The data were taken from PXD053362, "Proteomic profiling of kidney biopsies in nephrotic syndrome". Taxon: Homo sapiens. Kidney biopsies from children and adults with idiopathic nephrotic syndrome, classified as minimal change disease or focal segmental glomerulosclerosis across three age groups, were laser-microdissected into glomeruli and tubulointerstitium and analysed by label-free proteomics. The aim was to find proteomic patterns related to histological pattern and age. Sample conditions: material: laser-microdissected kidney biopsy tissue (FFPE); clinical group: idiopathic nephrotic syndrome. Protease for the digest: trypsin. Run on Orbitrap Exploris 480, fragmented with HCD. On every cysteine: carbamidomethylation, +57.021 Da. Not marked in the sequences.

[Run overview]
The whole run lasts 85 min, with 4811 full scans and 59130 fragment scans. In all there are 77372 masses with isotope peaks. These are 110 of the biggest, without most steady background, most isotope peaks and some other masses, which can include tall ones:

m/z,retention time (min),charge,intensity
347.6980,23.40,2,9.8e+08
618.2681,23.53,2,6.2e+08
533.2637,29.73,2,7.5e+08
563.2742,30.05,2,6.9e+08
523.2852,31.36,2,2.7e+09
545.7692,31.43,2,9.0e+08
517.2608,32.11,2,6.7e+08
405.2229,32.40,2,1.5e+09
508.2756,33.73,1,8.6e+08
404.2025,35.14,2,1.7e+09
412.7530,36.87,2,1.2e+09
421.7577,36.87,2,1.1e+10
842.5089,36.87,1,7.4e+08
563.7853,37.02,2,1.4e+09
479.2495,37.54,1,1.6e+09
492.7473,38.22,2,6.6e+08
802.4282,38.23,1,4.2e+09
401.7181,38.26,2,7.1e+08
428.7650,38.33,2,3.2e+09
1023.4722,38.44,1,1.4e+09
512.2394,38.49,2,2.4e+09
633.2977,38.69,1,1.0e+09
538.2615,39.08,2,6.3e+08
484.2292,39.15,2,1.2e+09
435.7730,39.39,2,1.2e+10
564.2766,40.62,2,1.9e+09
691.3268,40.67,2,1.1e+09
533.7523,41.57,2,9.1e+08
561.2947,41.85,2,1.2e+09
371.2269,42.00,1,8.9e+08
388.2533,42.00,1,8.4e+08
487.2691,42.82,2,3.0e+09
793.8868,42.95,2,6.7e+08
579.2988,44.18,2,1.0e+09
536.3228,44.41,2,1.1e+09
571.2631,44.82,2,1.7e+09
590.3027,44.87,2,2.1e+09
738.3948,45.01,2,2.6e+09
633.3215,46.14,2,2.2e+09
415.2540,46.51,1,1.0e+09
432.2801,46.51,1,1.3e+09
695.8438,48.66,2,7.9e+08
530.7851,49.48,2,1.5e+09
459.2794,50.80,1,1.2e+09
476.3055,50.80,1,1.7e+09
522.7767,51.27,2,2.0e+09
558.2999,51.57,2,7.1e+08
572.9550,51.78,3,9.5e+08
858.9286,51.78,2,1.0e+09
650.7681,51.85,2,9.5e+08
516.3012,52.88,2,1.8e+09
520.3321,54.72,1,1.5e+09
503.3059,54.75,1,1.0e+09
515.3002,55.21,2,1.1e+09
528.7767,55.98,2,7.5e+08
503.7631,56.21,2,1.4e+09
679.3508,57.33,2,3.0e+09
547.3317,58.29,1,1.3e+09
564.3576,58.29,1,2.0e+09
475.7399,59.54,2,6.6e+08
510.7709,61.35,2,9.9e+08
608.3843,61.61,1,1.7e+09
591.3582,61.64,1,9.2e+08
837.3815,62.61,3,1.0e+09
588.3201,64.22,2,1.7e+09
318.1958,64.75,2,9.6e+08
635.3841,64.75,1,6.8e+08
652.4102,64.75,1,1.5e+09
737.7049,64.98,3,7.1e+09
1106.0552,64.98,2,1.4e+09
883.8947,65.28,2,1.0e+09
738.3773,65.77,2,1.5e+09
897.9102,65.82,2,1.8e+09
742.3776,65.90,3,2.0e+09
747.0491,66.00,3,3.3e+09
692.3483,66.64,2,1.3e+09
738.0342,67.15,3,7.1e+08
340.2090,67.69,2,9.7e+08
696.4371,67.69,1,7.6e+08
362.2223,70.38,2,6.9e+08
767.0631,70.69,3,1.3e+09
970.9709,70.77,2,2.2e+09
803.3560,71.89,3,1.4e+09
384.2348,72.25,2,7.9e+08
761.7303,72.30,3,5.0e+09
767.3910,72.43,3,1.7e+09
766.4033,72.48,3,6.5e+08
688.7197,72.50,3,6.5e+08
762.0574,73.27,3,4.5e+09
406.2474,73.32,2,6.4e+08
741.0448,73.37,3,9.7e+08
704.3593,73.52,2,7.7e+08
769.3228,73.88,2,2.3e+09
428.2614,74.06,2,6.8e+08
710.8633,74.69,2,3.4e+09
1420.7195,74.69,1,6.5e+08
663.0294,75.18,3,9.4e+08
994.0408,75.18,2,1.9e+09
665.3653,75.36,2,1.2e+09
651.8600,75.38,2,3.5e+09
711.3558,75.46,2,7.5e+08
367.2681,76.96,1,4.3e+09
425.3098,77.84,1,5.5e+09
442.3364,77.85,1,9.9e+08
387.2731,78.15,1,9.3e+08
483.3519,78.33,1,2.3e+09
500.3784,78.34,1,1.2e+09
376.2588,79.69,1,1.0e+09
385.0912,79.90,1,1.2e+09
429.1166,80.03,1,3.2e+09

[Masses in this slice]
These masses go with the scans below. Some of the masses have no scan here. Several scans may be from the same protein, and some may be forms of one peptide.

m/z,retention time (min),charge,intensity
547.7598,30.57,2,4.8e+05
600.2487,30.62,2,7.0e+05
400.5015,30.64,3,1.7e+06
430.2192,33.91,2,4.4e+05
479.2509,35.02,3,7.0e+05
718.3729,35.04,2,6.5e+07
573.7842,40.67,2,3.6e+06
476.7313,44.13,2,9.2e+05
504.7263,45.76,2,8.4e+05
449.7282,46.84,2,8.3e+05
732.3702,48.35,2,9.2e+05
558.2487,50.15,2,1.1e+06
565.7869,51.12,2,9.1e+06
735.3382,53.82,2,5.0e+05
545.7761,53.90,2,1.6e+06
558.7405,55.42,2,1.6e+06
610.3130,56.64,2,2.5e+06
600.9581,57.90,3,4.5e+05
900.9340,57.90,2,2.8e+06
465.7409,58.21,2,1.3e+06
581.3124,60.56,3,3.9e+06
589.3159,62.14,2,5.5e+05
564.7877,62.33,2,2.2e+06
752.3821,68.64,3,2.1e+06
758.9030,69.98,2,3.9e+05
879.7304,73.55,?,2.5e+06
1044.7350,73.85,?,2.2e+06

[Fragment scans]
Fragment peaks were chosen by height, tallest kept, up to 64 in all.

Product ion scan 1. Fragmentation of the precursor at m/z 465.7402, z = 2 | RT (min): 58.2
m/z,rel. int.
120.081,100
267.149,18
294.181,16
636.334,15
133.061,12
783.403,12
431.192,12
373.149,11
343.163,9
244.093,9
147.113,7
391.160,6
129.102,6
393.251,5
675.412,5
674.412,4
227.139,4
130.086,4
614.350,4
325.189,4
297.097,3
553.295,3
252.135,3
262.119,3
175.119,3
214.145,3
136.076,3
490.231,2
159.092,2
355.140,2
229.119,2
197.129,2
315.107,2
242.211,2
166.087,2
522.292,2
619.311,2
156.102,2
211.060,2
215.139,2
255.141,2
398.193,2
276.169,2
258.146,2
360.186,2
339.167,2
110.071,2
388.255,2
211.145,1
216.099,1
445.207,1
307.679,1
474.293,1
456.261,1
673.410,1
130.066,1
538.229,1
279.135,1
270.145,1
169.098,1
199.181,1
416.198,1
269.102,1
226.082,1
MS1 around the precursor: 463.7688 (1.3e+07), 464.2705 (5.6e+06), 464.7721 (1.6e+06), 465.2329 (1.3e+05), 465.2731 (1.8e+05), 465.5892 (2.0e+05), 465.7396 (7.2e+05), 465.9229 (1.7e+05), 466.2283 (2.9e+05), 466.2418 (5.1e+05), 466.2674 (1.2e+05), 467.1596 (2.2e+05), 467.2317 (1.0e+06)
Leading candidate: FFNEVFK
Probability: 0.99
From: Carnitine O-palmitoyltransferase 2, mitochondrial (CPT2, P23786)
Peak assignments: {"y1": 147.113, "y2": 294.181, "y3": 393.251, "y4": 522.292, "y5": 636.334, "y6": 783.403, "b4": 538.229, "y1-H2O": 129.102, "y1-NH3": 130.086, "y2-H2O": 276.169, "y5-NH3": 619.311, "a2": 267.149, "internal NE-CO": 216.099, "internal NE-H2O": 226.082, "internal EV": 229.119, "internal NE": 244.093, "internal FN": 262.119, "internal NEV": 343.163, "internal FNE-H2O": 373.149, "internal FNE": 391.160, "internal FNEV": 490.231, "imm. F": 120.081}

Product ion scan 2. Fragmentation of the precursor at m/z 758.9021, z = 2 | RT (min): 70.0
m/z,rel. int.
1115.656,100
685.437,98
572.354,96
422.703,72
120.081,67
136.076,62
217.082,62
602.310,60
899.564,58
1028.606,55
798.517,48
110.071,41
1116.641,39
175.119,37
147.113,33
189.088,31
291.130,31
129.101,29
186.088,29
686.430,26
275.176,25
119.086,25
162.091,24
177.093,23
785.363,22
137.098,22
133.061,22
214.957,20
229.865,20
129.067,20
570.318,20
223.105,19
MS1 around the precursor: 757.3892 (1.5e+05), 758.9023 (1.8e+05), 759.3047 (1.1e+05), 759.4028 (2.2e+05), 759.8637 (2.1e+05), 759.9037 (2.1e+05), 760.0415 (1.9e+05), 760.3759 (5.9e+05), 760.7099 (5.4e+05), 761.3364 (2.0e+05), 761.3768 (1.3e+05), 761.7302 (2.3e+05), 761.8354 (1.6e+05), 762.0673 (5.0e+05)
Leading candidate: SEGQSETILGGLGLR
Probability: 0.99
From: Aldo-keto reductase family 7 member A3 (AKR7A3, O95154)
Peak assignments: {"y1": 175.119, "y6": 572.354, "y7": 685.437, "y8": 798.517, "y9": 899.564, "y10": 1028.606, "y11": 1115.656, "b2": 217.082, "a2": 189.088, "internal GQ": 186.088}

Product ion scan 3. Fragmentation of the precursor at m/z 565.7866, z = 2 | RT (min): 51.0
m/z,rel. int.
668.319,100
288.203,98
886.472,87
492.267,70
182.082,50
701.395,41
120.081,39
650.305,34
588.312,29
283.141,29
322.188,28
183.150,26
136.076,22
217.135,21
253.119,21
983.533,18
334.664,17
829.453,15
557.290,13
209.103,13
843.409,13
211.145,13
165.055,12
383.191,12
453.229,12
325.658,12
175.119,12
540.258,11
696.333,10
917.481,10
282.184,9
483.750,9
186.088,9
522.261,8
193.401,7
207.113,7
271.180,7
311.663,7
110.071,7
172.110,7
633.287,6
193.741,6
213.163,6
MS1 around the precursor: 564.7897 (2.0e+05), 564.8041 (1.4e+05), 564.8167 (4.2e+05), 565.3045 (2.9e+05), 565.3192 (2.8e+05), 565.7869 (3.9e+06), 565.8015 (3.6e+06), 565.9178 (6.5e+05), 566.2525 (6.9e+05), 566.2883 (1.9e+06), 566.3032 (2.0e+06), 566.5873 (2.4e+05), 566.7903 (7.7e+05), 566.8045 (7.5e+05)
Leading candidate: AHLMSQPLAY
Probability: 0.99
From: Betaine--homocysteine S-methyltransferase 1 (BHMT, Q93088)
Peak assignments: {"y1": 182.082, "y2": 253.119, "b2": 209.103, "b3": 322.188, "b4": 453.229, "b5": 540.258, "b6": 668.319, "b6(2+)": 334.664, "b7(2+)": 383.191, "b6-H2O": 650.305, "b6-H2O(2+)": 325.658, "internal PLA": 282.184, "imm. H": 110.071, "imm. Y": 136.076}

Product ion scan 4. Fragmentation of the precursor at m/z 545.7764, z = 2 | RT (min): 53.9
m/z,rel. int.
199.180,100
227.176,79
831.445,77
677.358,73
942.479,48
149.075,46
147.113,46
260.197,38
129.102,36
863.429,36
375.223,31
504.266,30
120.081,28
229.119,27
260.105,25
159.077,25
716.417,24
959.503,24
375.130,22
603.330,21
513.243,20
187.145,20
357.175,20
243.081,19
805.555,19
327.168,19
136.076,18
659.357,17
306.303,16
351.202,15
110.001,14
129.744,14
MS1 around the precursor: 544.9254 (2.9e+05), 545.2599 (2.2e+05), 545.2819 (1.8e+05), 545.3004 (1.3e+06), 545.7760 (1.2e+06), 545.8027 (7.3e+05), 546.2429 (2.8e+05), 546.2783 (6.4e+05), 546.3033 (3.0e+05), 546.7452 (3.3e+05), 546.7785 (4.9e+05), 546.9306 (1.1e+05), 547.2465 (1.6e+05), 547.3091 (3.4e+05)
Leading candidate: MQDLVEDLK
Probability: 0.99
From: Keratin, type II cytoskeletal 6B (KRT6B, P04259) (or a close relative), a common contaminant
Peak assignments: {"y1": 147.113, "y2": 260.197, "y3": 375.223, "y4": 504.266, "y5": 603.330, "y6": 716.417, "y7": 831.445, "y8": 959.503, "b2": 260.105, "b3": 375.130, "y1-H2O": 129.102, "y8-NH3": 942.479, "b2-NH3": 243.081, "internal QDL": 357.175}

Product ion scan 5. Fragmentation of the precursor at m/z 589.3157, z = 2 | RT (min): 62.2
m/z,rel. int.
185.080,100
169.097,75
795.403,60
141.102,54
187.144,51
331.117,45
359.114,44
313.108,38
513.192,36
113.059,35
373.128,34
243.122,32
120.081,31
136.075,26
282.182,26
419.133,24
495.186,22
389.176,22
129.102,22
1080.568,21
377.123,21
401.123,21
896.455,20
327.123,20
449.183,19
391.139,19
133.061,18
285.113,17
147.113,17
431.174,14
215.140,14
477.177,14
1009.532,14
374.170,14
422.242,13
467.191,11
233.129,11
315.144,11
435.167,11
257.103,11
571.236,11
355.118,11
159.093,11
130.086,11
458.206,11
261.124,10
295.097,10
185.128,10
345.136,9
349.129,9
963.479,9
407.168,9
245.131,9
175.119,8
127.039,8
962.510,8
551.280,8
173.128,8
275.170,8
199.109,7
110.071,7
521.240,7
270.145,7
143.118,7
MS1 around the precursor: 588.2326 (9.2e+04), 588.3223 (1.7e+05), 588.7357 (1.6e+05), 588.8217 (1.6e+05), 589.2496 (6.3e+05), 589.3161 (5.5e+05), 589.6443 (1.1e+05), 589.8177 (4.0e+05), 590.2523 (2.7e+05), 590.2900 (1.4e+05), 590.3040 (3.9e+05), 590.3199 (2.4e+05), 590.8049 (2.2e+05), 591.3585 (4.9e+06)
Leading candidate: PALTPFEFQK
Probability: 0.99
From: Laminin subunit gamma-1 (LAMC1, P11047)
Peak assignments: {"y1": 147.113, "y2": 275.170, "y3": 422.242, "y4": 551.280, "y6": 795.403, "y7": 896.455, "y8": 1009.532, "y9": 1080.568, "b2": 169.097, "b3": 282.182, "y1-H2O": 129.102, "y1-NH3": 130.086, "a2": 141.102, "internal PFE": 374.170, "internal PFEF": 521.240, "imm. F": 120.081}

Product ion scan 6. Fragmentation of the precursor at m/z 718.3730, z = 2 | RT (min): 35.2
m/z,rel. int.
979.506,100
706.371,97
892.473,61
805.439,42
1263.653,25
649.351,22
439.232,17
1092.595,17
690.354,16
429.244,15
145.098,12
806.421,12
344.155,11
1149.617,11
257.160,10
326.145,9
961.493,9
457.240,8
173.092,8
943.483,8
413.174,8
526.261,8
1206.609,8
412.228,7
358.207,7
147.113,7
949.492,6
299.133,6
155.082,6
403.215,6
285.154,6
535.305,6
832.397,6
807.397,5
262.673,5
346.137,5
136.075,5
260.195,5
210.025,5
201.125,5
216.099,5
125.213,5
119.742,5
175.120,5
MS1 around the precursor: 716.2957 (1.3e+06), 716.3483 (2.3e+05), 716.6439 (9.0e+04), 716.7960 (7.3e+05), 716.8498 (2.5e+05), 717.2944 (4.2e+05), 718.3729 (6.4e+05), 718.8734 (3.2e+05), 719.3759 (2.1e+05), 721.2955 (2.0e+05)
Leading candidate: ATGGGLSSVGGGSSTIK
Probability: 0.99
From: Keratin, type II cytoskeletal 6B (KRT6B, P04259) (or a close relative), a common contaminant
Peak assignments: {"y1": 147.113, "y2": 260.195, "y5": 535.305, "y7": 649.351, "y8": 706.371, "y9": 805.439, "y10": 892.473, "y11": 979.506, "y12": 1092.595, "y13": 1149.617, "y15": 1263.653, "b2": 173.092, "b5": 344.155, "b6": 457.240, "y11-H2O": 961.493, "b2-H2O": 155.082, "b5-H2O": 326.145, "b6-H2O": 439.232, "b7-H2O": 526.261, "a2": 145.098, "a6": 429.244, "internal LS": 201.125, "internal TGG": 216.099, "internal GGGL": 285.154}

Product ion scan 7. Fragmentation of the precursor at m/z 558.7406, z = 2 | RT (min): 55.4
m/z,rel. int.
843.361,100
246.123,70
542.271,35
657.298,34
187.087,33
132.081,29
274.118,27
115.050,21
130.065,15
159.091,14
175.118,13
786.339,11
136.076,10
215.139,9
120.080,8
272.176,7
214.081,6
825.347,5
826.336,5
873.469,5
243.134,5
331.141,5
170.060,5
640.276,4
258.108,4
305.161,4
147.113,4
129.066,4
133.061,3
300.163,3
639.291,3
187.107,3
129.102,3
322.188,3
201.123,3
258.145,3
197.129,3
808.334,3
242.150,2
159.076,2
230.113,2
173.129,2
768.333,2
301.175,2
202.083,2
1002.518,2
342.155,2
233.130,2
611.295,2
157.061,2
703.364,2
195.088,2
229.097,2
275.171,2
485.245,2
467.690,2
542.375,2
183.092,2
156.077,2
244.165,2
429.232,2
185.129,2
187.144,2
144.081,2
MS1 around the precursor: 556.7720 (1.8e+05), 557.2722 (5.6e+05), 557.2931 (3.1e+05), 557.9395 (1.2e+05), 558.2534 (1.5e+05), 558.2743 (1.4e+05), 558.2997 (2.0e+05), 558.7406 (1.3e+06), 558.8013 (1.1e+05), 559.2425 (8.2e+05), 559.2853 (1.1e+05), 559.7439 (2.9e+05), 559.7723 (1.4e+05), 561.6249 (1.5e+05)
Leading candidate: SWGEN[Deamidated]GYFR
Probability: 0.99
From: Tubulointerstitial nephritis antigen (TINAG, Q9UJW2)
Peak assignments: {"y1": 175.118, "y2": 322.188, "y3": 485.245, "y4": 542.271, "y5": 657.298, "y6": 786.339, "y7": 843.361, "b2": 274.118, "b3": 331.141, "y2-NH3": 305.161, "y5-NH3": 640.276, "y6-H2O": 768.333, "y7-H2O": 825.347, "y7-NH3": 826.336, "a2": 246.123, "imm. F": 120.080, "imm. Y": 136.076, "imm. W": 159.091}

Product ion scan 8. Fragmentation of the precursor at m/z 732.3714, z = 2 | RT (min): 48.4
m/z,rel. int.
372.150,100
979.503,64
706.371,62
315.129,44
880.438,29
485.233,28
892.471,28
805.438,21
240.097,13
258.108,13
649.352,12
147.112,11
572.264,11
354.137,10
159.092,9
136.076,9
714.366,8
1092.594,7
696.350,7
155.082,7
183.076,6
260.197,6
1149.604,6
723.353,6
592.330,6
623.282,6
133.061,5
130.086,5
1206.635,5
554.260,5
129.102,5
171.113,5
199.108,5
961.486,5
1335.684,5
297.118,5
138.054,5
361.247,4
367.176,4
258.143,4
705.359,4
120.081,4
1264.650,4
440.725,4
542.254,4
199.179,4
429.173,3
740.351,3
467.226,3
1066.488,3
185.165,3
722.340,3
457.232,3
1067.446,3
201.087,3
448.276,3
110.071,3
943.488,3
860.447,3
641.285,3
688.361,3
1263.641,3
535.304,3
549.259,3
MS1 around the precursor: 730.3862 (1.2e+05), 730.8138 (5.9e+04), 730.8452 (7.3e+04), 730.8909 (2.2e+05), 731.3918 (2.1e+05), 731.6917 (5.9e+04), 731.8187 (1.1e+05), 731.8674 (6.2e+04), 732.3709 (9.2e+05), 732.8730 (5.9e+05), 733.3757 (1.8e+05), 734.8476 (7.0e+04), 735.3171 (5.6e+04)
Compared with scan 6, this peptide measures about 28.00 Da heavier. Recurring here: that scan's y7, y8, y9, y10, y11, y12, y13 and y15. Moved by the same mass: scan 6's b2 to 201.087, b5 to 372.150, b6 to 485.233.
Leading candidate: [Formyl]-ATGGGLSSVGGGSSTIK
Probability: 0.85
From: Keratin, type II cytoskeletal 6B (KRT6B, P04259) (or a close relative), a common contaminant
Peak assignments: {"y1": 147.112, "y2": 260.197, "y3": 361.247, "y4": 448.276, "y5": 535.304, "y6": 592.330, "y7": 649.352, "y8": 706.371, "y9": 805.438, "y10": 892.471, "y11": 979.503, "y12": 1092.594, "y13": 1149.604, "y14": 1206.635, "y15": 1263.641, "b2": 201.087, "b3": 258.108, "b4": 315.129, "b5": 372.150, "b6": 485.233, "b7": 572.264, "y1-H2O": 129.102, "y1-NH3": 130.086, "y8-H2O": 688.361, "y11-H2O": 961.486, "b2-H2O": 183.076, "b3-H2O": 240.097, "b4-H2O": 297.118, "b5-H2O": 354.137, "b6-H2O": 467.226, "b7-H2O": 554.260, "b8-H2O": 641.285, "b9-H2O": 740.351, "prec-H2O(2+)": 723.353, "internal GL": 171.113, "internal GLS": 258.143, "y15 isotope": 1264.650}

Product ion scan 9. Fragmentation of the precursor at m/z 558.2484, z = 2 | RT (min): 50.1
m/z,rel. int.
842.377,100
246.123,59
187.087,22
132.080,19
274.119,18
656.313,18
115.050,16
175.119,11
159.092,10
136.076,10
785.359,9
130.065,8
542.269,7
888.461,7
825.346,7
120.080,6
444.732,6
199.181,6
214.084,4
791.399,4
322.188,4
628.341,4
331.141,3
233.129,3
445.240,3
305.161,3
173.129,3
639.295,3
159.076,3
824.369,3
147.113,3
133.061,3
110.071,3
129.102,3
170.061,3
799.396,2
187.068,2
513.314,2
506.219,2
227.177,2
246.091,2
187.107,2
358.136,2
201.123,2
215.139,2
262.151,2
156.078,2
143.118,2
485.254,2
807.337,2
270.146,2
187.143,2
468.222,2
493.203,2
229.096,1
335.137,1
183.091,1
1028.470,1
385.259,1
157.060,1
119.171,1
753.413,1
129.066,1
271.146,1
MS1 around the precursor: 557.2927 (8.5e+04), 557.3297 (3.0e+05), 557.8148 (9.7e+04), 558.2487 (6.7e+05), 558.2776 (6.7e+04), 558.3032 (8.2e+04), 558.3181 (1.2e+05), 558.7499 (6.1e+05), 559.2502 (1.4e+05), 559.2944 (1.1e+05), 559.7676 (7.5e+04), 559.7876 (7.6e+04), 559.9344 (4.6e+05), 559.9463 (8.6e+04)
Relative to scan 7, this peptide measures about 0.98 Da lighter. The peaks in common include scan 7's b2, b3, y1, y2, y3 and y4. Shifted by that mass: that scan's y5 to 656.313, y6 to 785.359, y7 to 842.377.
Leading candidate: SWGENGYFR
Probability: 0.99
From: Tubulointerstitial nephritis antigen (TINAG, Q9UJW2)
Peak assignments: {"y1": 175.119, "y2": 322.188, "y3": 485.254, "y4": 542.269, "y5": 656.313, "y6": 785.359, "y7": 842.377, "y8": 1028.470, "b2": 274.119, "b3": 331.141, "y2-NH3": 305.161, "y3-NH3": 468.222, "y5-NH3": 639.295, "y7-H2O": 824.369, "y7-NH3": 825.346, "y8-NH3(2+)": 506.219, "a2": 246.123, "internal NGY": 335.137, "internal GENG": 358.136, "imm. F": 120.080, "imm. Y": 136.076, "imm. W": 159.092}

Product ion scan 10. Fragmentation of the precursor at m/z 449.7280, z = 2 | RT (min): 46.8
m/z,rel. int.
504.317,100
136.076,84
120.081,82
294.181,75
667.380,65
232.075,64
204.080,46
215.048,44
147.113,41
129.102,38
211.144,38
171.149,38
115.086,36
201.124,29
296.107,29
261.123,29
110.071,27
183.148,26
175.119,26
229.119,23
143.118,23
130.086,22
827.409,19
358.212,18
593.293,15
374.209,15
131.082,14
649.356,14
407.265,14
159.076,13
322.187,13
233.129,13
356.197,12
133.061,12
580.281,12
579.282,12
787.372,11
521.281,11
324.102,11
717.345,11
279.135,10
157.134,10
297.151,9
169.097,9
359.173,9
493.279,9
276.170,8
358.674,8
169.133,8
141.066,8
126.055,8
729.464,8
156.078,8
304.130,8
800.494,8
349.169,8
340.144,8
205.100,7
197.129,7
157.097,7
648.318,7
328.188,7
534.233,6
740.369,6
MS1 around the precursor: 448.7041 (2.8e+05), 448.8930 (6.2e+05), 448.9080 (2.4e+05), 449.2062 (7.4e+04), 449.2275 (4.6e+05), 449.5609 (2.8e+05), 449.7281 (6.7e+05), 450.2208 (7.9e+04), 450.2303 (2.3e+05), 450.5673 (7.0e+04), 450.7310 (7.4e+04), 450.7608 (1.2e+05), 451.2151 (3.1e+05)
Leading candidate: ACYPLFK
Probability: 0.99
From: Tubulointerstitial nephritis antigen (TINAG, Q9UJW2)
Peak assignments: {"y1": 147.113, "y2": 294.181, "y3": 407.265, "y4": 504.317, "y5": 667.380, "y6": 827.409, "b2": 232.075, "y1-H2O": 129.102, "y1-NH3": 130.086, "y2-H2O": 276.170, "a2": 204.080, "internal PL-CO": 183.148, "internal PL": 211.144, "internal YP-CO": 233.129, "internal YP": 261.123, "internal CY-CO": 296.107, "internal CY": 324.102, "internal PLF": 358.212, "internal YPL": 374.209, "internal CYPL": 534.233, "imm. F": 120.081, "imm. Y": 136.076}

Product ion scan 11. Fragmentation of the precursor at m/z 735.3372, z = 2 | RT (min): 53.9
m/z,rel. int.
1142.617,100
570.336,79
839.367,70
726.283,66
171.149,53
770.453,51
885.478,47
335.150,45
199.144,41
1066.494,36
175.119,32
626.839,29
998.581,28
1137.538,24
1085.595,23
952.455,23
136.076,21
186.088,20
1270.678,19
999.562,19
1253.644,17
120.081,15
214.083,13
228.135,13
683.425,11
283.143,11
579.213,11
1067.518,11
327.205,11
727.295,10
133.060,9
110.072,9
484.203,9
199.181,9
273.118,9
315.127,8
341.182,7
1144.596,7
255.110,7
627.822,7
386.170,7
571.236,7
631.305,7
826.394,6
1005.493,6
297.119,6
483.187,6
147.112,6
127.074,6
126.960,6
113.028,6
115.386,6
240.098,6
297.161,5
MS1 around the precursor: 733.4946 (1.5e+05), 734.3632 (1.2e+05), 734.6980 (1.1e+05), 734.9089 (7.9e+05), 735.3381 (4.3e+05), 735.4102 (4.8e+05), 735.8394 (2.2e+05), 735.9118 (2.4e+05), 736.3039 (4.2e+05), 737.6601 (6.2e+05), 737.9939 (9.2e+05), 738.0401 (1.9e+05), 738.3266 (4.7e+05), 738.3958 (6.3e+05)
Leading candidate: GSSTANLIFEDCR
Probability: 0.99
From: Short-chain specific acyl-CoA dehydrogenase, mitochondrial (ACADS, P16219)
Peak assignments: {"y1": 175.119, "y2": 335.150, "y4": 579.213, "y5": 726.283, "y6": 839.367, "y7": 952.455, "y8": 1066.494, "y9": 1137.538, "b7": 631.305, "b3-H2O": 214.083, "b4-H2O": 315.127, "b5-H2O": 386.170, "imm. F": 120.081}
Another precursor seems to contribute: VVQGSLDSLPQAVR/2 at m/z 734.91, with b2 199.144, b3 327.205, y5 570.336, y7 770.453, y8 885.478, y10 1085.595, y11 1142.617, y12 1270.678

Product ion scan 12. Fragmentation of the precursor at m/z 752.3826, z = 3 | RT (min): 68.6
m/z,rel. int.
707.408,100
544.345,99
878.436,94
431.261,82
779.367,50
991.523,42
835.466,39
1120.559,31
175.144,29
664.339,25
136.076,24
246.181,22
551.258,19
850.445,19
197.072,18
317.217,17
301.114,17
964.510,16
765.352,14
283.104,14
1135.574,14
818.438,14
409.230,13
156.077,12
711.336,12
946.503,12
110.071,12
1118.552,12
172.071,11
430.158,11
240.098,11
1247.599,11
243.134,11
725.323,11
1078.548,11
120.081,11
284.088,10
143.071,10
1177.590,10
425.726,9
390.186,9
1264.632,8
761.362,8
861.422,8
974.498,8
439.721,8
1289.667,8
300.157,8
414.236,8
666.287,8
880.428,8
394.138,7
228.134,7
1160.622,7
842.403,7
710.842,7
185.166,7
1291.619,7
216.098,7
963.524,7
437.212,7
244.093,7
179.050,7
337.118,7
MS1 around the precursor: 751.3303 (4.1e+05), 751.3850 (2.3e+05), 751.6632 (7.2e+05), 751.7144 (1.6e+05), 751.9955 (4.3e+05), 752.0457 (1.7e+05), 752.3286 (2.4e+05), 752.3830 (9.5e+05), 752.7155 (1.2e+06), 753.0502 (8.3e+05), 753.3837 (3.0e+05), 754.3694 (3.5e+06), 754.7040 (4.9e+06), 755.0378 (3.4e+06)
Leading candidate: VFLTDASWSIGDDNFNKVVK
Probability: 0.60
From: Collagen alpha-1(XII) chain (COL12A1, Q99715), if the peptide is right
Peak assignments: {"y2": 246.181, "y8": 963.524, "y9": 1078.548, "y10": 1135.574, "b10": 1120.559, "b11": 1177.590, "y8-NH3": 946.503, "y10-NH3": 1118.552, "imm. F": 120.081}

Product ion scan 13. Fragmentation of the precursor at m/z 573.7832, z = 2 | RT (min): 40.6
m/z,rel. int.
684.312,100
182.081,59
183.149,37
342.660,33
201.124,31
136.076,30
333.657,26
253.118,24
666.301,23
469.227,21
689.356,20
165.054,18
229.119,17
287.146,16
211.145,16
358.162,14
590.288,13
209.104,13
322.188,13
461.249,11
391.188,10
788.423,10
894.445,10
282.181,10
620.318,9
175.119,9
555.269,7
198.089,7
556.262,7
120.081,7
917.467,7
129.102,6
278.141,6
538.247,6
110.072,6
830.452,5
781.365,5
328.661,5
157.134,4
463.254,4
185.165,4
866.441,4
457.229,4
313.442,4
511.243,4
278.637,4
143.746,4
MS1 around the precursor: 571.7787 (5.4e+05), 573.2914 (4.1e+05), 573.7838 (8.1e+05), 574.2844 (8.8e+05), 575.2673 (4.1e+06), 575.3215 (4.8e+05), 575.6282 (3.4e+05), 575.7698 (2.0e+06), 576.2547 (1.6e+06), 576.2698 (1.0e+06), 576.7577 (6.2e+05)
Compared with scan 3, the neutral mass is about 15.99 Da heavier. Recurring here: that scan's b2, b3, y1 and y2. Moved by the same mass, divided by the ion's charge: scan 3's b4 to 469.227, b5 to 556.262, b6 to 684.312, b6(2+) to 342.660, b7(2+) to 391.188.
Leading candidate: AHLM[Oxidation]SQPLAY
Probability: 0.99
From: Betaine--homocysteine S-methyltransferase 1 (BHMT, Q93088)
Peak assignments: {"y1": 182.081, "y2": 253.118, "y4": 463.254, "b2": 209.104, "b3": 322.188, "b4": 469.227, "b5": 556.262, "b6": 684.312, "b6(2+)": 342.660, "b7": 781.365, "b7(2+)": 391.188, "b8": 894.445, "b5-H2O": 538.247, "b6-CH4SO": 620.318, "b6-H2O": 666.301, "b6-H2O(2+)": 333.657, "b8-CH4SO": 830.452, "internal PL-CO": 183.149, "internal PL": 211.145, "internal PLA": 282.181, "imm. H": 110.072, "imm. Y": 136.076}

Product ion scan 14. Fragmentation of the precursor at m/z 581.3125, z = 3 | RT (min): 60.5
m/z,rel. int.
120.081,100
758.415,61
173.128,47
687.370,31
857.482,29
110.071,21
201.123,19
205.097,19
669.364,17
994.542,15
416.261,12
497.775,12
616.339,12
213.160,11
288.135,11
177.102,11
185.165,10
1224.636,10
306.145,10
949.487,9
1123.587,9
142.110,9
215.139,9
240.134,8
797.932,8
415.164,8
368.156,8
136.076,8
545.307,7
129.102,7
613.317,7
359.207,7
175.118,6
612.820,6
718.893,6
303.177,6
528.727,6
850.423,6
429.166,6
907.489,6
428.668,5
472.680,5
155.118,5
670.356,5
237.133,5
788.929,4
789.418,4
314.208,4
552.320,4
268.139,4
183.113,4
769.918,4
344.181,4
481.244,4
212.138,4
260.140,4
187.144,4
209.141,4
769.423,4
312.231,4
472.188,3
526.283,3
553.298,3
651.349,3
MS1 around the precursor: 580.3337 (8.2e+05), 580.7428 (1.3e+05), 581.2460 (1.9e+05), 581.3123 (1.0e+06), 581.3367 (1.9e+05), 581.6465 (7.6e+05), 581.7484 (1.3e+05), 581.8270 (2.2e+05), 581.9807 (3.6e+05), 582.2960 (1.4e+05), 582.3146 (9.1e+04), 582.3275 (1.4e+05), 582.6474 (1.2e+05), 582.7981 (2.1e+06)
Leading candidate: FGTVLTEHVAAAELGAR
Probability: 0.99
From: 5-hydroxymethyl-dUMP N-hydrolase (DNPH1, O43598)
Peak assignments: {"y1": 175.118, "y3": 303.177, "y4": 416.261, "y5": 545.307, "y6": 616.339, "y7": 687.370, "y8": 758.415, "y9": 857.482, "y10": 994.542, "y10(2+)": 497.775, "y11": 1123.587, "y12": 1224.636, "y12(2+)": 612.820, "y13(2+)": 669.364, "y14(2+)": 718.893, "y15(2+)": 769.423, "y16(2+)": 797.932, "b2": 205.097, "b3": 306.145, "y7-NH3": 670.356, "y11-H2O(2+)": 553.298, "y16-H2O(2+)": 788.929, "y16-NH3(2+)": 789.418, "b3-H2O": 288.135, "a2": 177.102, "internal TV-CO": 173.128, "internal TV-H2O": 183.113, "internal VL-CO": 185.165, "internal LT-CO": 187.144, "internal TV": 201.123, "internal HV-CO": 209.141, "internal VL": 213.160, "internal LT": 215.139, "internal HV": 237.133, "internal TVL": 314.208, "internal LTE": 344.181, "internal TEH": 368.156, "internal LTEH": 481.244, "imm. H": 110.071, "imm. F": 120.081, "y12(2+) isotope": 613.317, "y15(2+) isotope": 769.918}

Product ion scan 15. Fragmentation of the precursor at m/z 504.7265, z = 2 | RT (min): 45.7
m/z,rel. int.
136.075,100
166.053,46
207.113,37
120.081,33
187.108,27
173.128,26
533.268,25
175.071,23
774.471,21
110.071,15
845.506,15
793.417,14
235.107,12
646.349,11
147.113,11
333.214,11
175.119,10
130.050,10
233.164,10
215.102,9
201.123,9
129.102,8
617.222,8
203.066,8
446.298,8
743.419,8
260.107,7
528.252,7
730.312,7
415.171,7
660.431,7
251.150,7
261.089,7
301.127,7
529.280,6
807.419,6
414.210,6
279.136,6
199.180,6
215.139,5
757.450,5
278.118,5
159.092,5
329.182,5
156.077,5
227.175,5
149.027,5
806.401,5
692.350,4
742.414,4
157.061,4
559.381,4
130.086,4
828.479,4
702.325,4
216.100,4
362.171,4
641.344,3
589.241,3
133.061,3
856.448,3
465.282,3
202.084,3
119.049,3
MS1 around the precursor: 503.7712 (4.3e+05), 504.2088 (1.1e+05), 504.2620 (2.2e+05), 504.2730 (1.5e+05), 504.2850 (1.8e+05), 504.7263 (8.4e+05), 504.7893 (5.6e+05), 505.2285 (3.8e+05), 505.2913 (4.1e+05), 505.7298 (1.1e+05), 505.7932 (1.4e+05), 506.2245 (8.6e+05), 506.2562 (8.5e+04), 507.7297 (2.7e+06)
Leading candidate: DSNYHLLM[Oxidation]
Probability: 0.99
From: Glutamate dehydrogenase 1, mitochondrial (GLUD1, P00367)
Peak assignments: {"y1": 166.053, "y2": 279.136, "y4": 529.280, "y5": 692.350, "y6": 806.401, "b2": 203.066, "b5": 617.222, "b6": 730.312, "y2-CH4SO": 215.139, "y4-CH4SO": 465.282, "a2": 175.071, "internal YHL": 414.210, "internal NYH": 415.171, "internal NYHL": 528.252, "imm. H": 110.071, "imm. Y": 136.075}

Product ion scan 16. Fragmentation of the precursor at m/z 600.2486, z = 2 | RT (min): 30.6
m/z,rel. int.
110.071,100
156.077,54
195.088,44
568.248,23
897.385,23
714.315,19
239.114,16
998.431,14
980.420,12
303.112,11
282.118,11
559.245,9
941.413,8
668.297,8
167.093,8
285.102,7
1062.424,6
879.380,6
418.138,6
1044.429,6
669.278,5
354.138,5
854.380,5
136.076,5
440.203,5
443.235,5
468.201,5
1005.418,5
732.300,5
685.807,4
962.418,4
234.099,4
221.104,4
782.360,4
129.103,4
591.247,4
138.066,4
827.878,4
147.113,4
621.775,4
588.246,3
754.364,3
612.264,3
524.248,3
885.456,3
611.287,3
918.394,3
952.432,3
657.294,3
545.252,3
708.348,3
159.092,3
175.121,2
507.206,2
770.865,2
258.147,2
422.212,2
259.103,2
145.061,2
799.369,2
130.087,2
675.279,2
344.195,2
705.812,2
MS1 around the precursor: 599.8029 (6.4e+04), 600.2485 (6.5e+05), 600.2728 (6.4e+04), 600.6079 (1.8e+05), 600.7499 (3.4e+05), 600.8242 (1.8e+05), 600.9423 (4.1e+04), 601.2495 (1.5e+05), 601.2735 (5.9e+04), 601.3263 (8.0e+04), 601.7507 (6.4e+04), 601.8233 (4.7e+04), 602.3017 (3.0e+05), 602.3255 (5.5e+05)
Leading candidate: HGSWGSGLDM[Oxidation]H
Probability: 0.99
From: Betaine--homocysteine S-methyltransferase 1 (BHMT, Q93088) (or a close relative)
Peak assignments: {"y1": 156.077, "y2": 303.112, "y3": 418.138, "y5": 588.246, "y6": 675.279, "y7": 732.300, "y8": 918.394, "y9": 1005.418, "y10": 1062.424, "b2": 195.088, "b3": 282.118, "b4": 468.201, "b6": 612.264, "b7": 669.278, "b8": 782.360, "b9": 897.385, "b10": 1044.429, "y1-H2O": 138.066, "y2-CH4SO": 239.114, "y2-H2O": 285.102, "y5-CH4SO": 524.248, "y7-CH4SO": 668.297, "y8-CH4SO": 854.380, "y9-CH4SO": 941.413, "y10-CH4SO": 998.431, "b5-H2O": 507.206, "b9-H2O": 879.380, "b10-CH4SO": 980.420, "a2": 167.093, "a4": 440.203, "a8": 754.364, "prec-CH4SO(2+)": 568.248, "prec-H2O(2+)": 591.247, "internal GS": 145.061, "internal SGL": 258.147, "imm. H": 110.071, "imm. W": 159.092}

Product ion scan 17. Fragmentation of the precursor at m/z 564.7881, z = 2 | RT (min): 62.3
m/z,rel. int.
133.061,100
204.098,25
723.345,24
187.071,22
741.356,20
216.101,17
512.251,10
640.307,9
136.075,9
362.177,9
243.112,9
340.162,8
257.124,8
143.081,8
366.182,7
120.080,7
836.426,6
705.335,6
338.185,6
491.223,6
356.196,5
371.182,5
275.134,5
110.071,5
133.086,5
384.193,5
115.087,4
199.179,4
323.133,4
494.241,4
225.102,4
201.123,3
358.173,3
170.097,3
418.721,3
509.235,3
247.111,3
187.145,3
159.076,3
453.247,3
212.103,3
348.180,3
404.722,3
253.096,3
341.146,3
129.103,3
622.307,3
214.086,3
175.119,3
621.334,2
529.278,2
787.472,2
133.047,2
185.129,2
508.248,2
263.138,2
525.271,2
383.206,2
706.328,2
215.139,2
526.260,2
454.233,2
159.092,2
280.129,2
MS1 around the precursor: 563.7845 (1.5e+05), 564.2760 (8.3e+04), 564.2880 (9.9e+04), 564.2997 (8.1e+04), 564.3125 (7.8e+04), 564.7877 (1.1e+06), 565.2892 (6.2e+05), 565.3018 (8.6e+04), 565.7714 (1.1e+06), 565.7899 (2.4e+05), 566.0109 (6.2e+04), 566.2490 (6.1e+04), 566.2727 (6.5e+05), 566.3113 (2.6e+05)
Leading candidate: PWVQETLAAN
Probability: 0.98
From: Chymotrypsinogen B (P00767, Bos taurus), a common contaminant
Peak assignments: {"y1": 133.061, "y2": 204.098, "y3": 275.134, "b3": 383.206, "b5": 640.307, "b6": 741.356, "y2-NH3": 187.071, "y3-H2O": 257.124, "b4-NH3": 494.241, "b6-H2O": 723.345, "b7-H2O": 836.426, "internal AA-CO": 115.087, "internal AA": 143.081, "internal LA": 185.129, "internal TL-CO": 187.145, "internal TL": 215.139, "imm. W": 159.092}

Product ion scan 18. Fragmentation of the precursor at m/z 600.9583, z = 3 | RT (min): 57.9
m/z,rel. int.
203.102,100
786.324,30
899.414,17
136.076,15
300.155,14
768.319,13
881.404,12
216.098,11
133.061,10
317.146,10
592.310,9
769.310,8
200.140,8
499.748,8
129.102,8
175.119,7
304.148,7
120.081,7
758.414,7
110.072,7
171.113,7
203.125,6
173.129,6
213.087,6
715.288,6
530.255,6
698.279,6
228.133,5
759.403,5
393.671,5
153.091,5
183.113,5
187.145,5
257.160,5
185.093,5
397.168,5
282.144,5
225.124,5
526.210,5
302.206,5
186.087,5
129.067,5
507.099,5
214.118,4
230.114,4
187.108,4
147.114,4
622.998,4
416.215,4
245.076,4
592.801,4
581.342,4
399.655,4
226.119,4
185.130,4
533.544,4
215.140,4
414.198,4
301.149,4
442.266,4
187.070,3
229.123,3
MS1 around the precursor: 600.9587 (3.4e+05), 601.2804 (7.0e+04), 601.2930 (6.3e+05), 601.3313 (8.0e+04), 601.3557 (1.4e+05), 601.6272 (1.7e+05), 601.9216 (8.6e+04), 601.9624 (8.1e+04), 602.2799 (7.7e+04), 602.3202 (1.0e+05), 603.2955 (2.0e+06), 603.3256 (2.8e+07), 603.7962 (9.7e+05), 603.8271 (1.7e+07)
Leading candidate: QVADEGDALVAGGVSQTPS
Probability: 0.90
From: Betaine--homocysteine S-methyltransferase 1 (BHMT, Q93088)
Peak assignments: {"y2": 203.102, "y3": 304.148, "b2": 228.133, "b4": 414.198, "b7": 715.288, "b8": 786.324, "b9": 899.414, "y2-H2O": 185.093, "b3-NH3": 282.144, "b4-NH3": 397.168, "b5-NH3": 526.210, "b8-H2O": 768.319, "b9-H2O": 881.404, "a2": 200.140, "internal AG": 129.067, "internal VA": 171.113, "internal AL": 185.130, "internal AGG": 186.087, "internal AD": 187.070, "internal VS": 187.108, "internal GGV": 214.118, "internal SQ": 216.098, "internal QT": 230.114, "internal DE": 245.076, "internal DAL": 300.155, "internal GGVS": 301.149, "internal SQT": 317.146, "internal VSQT": 416.215}

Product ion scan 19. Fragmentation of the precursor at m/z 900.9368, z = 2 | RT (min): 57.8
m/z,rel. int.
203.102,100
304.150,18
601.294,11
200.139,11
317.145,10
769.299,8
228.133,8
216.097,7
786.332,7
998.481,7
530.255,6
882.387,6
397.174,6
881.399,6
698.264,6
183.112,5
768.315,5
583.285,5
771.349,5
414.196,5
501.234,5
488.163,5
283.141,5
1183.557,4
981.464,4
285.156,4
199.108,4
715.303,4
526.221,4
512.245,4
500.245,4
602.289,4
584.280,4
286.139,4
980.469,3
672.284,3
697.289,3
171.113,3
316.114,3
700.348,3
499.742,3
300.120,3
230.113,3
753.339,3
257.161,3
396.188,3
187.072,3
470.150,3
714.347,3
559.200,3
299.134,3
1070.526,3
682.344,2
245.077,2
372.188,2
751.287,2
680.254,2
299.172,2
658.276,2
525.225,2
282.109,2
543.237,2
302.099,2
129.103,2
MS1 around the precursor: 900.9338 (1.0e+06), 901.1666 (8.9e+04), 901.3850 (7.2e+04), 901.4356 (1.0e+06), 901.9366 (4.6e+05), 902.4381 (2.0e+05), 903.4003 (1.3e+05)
The same neutral mass as scan 18, at another charge and at about the same time. The peaks in common include that scan's b2, b4, b7, b8, y2 and y3.
Leading candidate: QVADEGDALVAGGVSQTPS
Probability: 0.99
From: Betaine--homocysteine S-methyltransferase 1 (BHMT, Q93088)
Peak assignments: {"y2": 203.102, "y3": 304.150, "b2": 228.133, "b3": 299.172, "b4": 414.196, "b5": 543.237, "b7": 715.303, "b8": 786.332, "b10": 998.481, "b13": 1183.557, "y3-H2O": 286.139, "y5-H2O": 501.234, "y6-NH3": 601.294, "y8-H2O": 714.347, "b4-H2O": 396.188, "b4-NH3": 397.174, "b5-H2O": 525.225, "b5-NH3": 526.221, "b7-H2O": 697.289, "b7-NH3": 698.264, "b8-H2O": 768.315, "b8-NH3": 769.299, "b9-H2O": 881.399, "b9-NH3": 882.387, "b10-H2O": 980.469, "b10-NH3": 981.464, "a2": 200.139, "internal VA": 171.113, "internal AD": 187.072, "internal TP": 199.108, "internal SQ": 216.097, "internal QT": 230.113, "internal DE": 245.077, "internal VAGG": 285.156, "internal SQT-H2O": 299.134, "internal DEG": 302.099, "internal ADE": 316.114, "internal SQT": 317.145, "internal GVSQ": 372.188}

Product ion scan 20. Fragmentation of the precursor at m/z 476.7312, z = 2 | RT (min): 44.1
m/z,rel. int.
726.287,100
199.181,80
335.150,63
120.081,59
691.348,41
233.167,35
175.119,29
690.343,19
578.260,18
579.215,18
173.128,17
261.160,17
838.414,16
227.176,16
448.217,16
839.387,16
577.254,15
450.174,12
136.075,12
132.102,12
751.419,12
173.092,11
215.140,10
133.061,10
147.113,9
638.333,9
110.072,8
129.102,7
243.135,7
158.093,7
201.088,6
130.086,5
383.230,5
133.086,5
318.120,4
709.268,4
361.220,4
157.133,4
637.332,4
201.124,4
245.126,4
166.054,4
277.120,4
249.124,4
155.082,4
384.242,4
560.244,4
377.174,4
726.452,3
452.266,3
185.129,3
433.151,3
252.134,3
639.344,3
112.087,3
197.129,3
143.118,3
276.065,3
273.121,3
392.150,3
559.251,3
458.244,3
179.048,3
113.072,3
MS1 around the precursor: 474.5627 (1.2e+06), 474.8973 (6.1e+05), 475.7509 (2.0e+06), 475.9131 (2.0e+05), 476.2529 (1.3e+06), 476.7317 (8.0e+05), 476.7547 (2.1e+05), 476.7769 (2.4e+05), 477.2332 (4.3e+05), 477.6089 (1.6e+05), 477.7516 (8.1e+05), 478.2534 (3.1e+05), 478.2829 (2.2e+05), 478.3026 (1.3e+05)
Compared with scan 11, the neutral mass is about 517.21 Da lighter. Shared peaks include scan 11's y1, y2, y4 and y5.
Leading candidate: LIFEDCR
Probability: 0.98
From: Short-chain specific acyl-CoA dehydrogenase, mitochondrial (ACADS, P16219) (or a close relative)
Peak assignments: {"y1": 175.119, "y2": 335.150, "y3": 450.174, "y4": 579.215, "y5": 726.287, "b2": 227.176, "y1-NH3": 158.093, "y2-NH3": 318.120, "y3-NH3": 433.151, "y5-NH3": 709.268, "a2": 199.181, "internal IF-CO": 233.167, "internal FE-CO": 249.124, "internal IF": 261.160, "internal DC": 276.065, "internal FE": 277.120, "imm. R-NH3": 112.087, "imm. F": 120.081}

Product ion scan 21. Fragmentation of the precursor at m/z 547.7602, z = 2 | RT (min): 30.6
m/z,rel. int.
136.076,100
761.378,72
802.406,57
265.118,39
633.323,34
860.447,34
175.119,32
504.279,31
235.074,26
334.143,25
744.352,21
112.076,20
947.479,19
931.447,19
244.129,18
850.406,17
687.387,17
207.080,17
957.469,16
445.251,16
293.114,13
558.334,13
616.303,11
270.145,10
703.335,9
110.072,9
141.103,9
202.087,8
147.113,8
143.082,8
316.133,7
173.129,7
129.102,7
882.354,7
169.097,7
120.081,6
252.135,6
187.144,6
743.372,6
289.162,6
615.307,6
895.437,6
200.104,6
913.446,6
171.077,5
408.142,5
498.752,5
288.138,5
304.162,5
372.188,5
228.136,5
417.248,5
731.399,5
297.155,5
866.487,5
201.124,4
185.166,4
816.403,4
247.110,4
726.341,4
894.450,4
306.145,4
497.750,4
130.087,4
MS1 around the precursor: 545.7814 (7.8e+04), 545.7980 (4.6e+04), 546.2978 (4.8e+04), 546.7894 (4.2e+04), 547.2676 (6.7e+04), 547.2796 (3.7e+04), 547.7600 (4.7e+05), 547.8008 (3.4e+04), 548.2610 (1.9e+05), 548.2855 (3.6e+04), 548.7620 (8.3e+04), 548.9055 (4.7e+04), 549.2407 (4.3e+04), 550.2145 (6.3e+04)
Leading candidate: M[Oxidation]SVQESLER
Probability: 0.99
From: Glutamate dehydrogenase 1, mitochondrial (GLUD1, P00367)
Peak assignments: {"y1": 175.119, "y2": 304.162, "y3": 417.248, "y4": 504.279, "y5": 633.323, "y6": 761.378, "y7": 860.447, "y8": 947.479, "b2": 235.074, "b3": 334.143, "y4-NH3(2+)": 244.129, "y5-H2O": 615.307, "y6-H2O": 743.372, "y6-NH3": 744.352, "y6-H2O(2+)": 372.188, "b2-CH4SO": 171.077, "b3-CH4SO": 270.145, "b3-H2O": 316.133, "a2": 207.080, "a3": 306.145, "internal SL-CO": 173.129, "internal SL": 201.124, "internal VQ": 228.136}

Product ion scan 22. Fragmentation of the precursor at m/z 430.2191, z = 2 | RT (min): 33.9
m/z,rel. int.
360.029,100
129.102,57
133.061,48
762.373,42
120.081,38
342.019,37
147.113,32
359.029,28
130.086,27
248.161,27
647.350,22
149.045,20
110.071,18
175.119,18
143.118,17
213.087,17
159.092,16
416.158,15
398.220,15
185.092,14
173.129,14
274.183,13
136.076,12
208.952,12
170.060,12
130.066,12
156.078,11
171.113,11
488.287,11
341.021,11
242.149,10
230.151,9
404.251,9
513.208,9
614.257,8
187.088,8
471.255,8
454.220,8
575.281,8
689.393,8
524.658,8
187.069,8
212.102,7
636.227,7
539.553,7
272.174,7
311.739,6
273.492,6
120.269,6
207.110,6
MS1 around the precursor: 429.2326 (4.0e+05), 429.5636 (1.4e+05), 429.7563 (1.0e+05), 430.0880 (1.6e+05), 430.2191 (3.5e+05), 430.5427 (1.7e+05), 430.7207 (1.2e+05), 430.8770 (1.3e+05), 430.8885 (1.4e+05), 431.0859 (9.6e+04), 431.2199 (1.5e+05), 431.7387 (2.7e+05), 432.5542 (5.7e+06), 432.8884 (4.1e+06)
Leading candidate: PDGWGVTK
Probability: 0.99
From: Betaine--homocysteine S-methyltransferase 1 (BHMT, Q93088)
Peak assignments: {"y1": 147.113, "y2": 248.161, "y4": 404.251, "y6": 647.350, "y7": 762.373, "b2": 213.087, "b5": 513.208, "y1-H2O": 129.102, "y1-NH3": 130.086, "y2-H2O": 230.151, "a2": 185.092, "internal DGWG": 416.158, "imm. W": 159.092}

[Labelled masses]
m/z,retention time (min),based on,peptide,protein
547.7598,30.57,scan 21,M[Oxidation]SVQESLER,GLUD1
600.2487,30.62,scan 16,HGSWGSGLDM[Oxidation]H,BHMT (or a close relative)
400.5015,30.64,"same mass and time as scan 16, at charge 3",HGSWGSGLDM[Oxidation]H,BHMT (or a close relative)
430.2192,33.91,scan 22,PDGWGVTK,BHMT
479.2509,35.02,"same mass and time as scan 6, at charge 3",ATGGGLSSVGGGSSTIK,"KRT6B (or a close relative), a contaminant"
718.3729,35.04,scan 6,ATGGGLSSVGGGSSTIK,"KRT6B (or a close relative), a contaminant"
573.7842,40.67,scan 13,AHLM[Oxidation]SQPLAY,BHMT
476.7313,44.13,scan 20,LIFEDCR,ACADS (or a close relative)
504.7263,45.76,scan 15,DSNYHLLM[Oxidation],GLUD1
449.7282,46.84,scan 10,ACYPLFK,TINAG
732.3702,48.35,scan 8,[Formyl]-ATGGGLSSVGGGSSTIK,"KRT6B (or a close relative), a contaminant"
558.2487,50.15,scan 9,SWGENGYFR,TINAG
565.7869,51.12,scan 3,AHLMSQPLAY,BHMT
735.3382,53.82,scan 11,GSSTANLIFEDCR,ACADS
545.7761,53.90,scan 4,MQDLVEDLK,"KRT6B (or a close relative), a contaminant"
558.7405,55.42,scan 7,SWGEN[Deamidated]GYFR,TINAG
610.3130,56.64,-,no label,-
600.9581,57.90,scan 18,QVADEGDALVAGGVSQTPS,BHMT
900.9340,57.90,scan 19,QVADEGDALVAGGVSQTPS,BHMT
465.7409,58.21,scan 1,FFNEVFK,CPT2
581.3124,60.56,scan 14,FGTVLTEHVAAAELGAR,DNPH1
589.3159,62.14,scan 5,PALTPFEFQK,LAMC1
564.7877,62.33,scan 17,PWVQETLAAN,"Chymotrypsinogen B (P00767) of Bos taurus, a contaminant"
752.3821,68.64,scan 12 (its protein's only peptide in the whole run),VFLTDASWSIGDDNFNKVVK (uncertain),"COL12A1, if the peptide is right (rests on one peptide)"
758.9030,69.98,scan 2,SEGQSETILGGLGLR,AKR7A3
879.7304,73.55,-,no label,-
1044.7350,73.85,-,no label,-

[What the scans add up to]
- Scans 3, 13, 16, 18, 19 and 22: 4 peptides of Betaine--homocysteine S-methyltransferase 1 (BHMT, Q93088). These scans cover residues 109-127, 242-251, 328-338 and 370-377 of its 406 residues. 1 of the peptides could also come from a close relative.
- Scans 4, 6 and 8: 2 peptides of Keratin, type II cytoskeletal 6B (KRT6B, P04259), a common contaminant. These scans cover residues 242-250 and 534-550 of its 564 residues. 1 of the peptides could also come from a close relative.
- Scans 7, 9 and 10: 2 peptides of Tubulointerstitial nephritis antigen (TINAG, Q9UJW2). These scans cover residues 305-311 and 441-449 of its 476 residues.
- Scans 11 and 20: 2 peptides of Short-chain specific acyl-CoA dehydrogenase, mitochondrial (ACADS, P16219). These scans cover residues 235-247 of its 412 residues. 1 of the peptides could also come from a close relative.
- Scans 15 and 21: 2 peptides of Glutamate dehydrogenase 1, mitochondrial (GLUD1, P00367). These scans cover residues 461-476 of its 558 residues.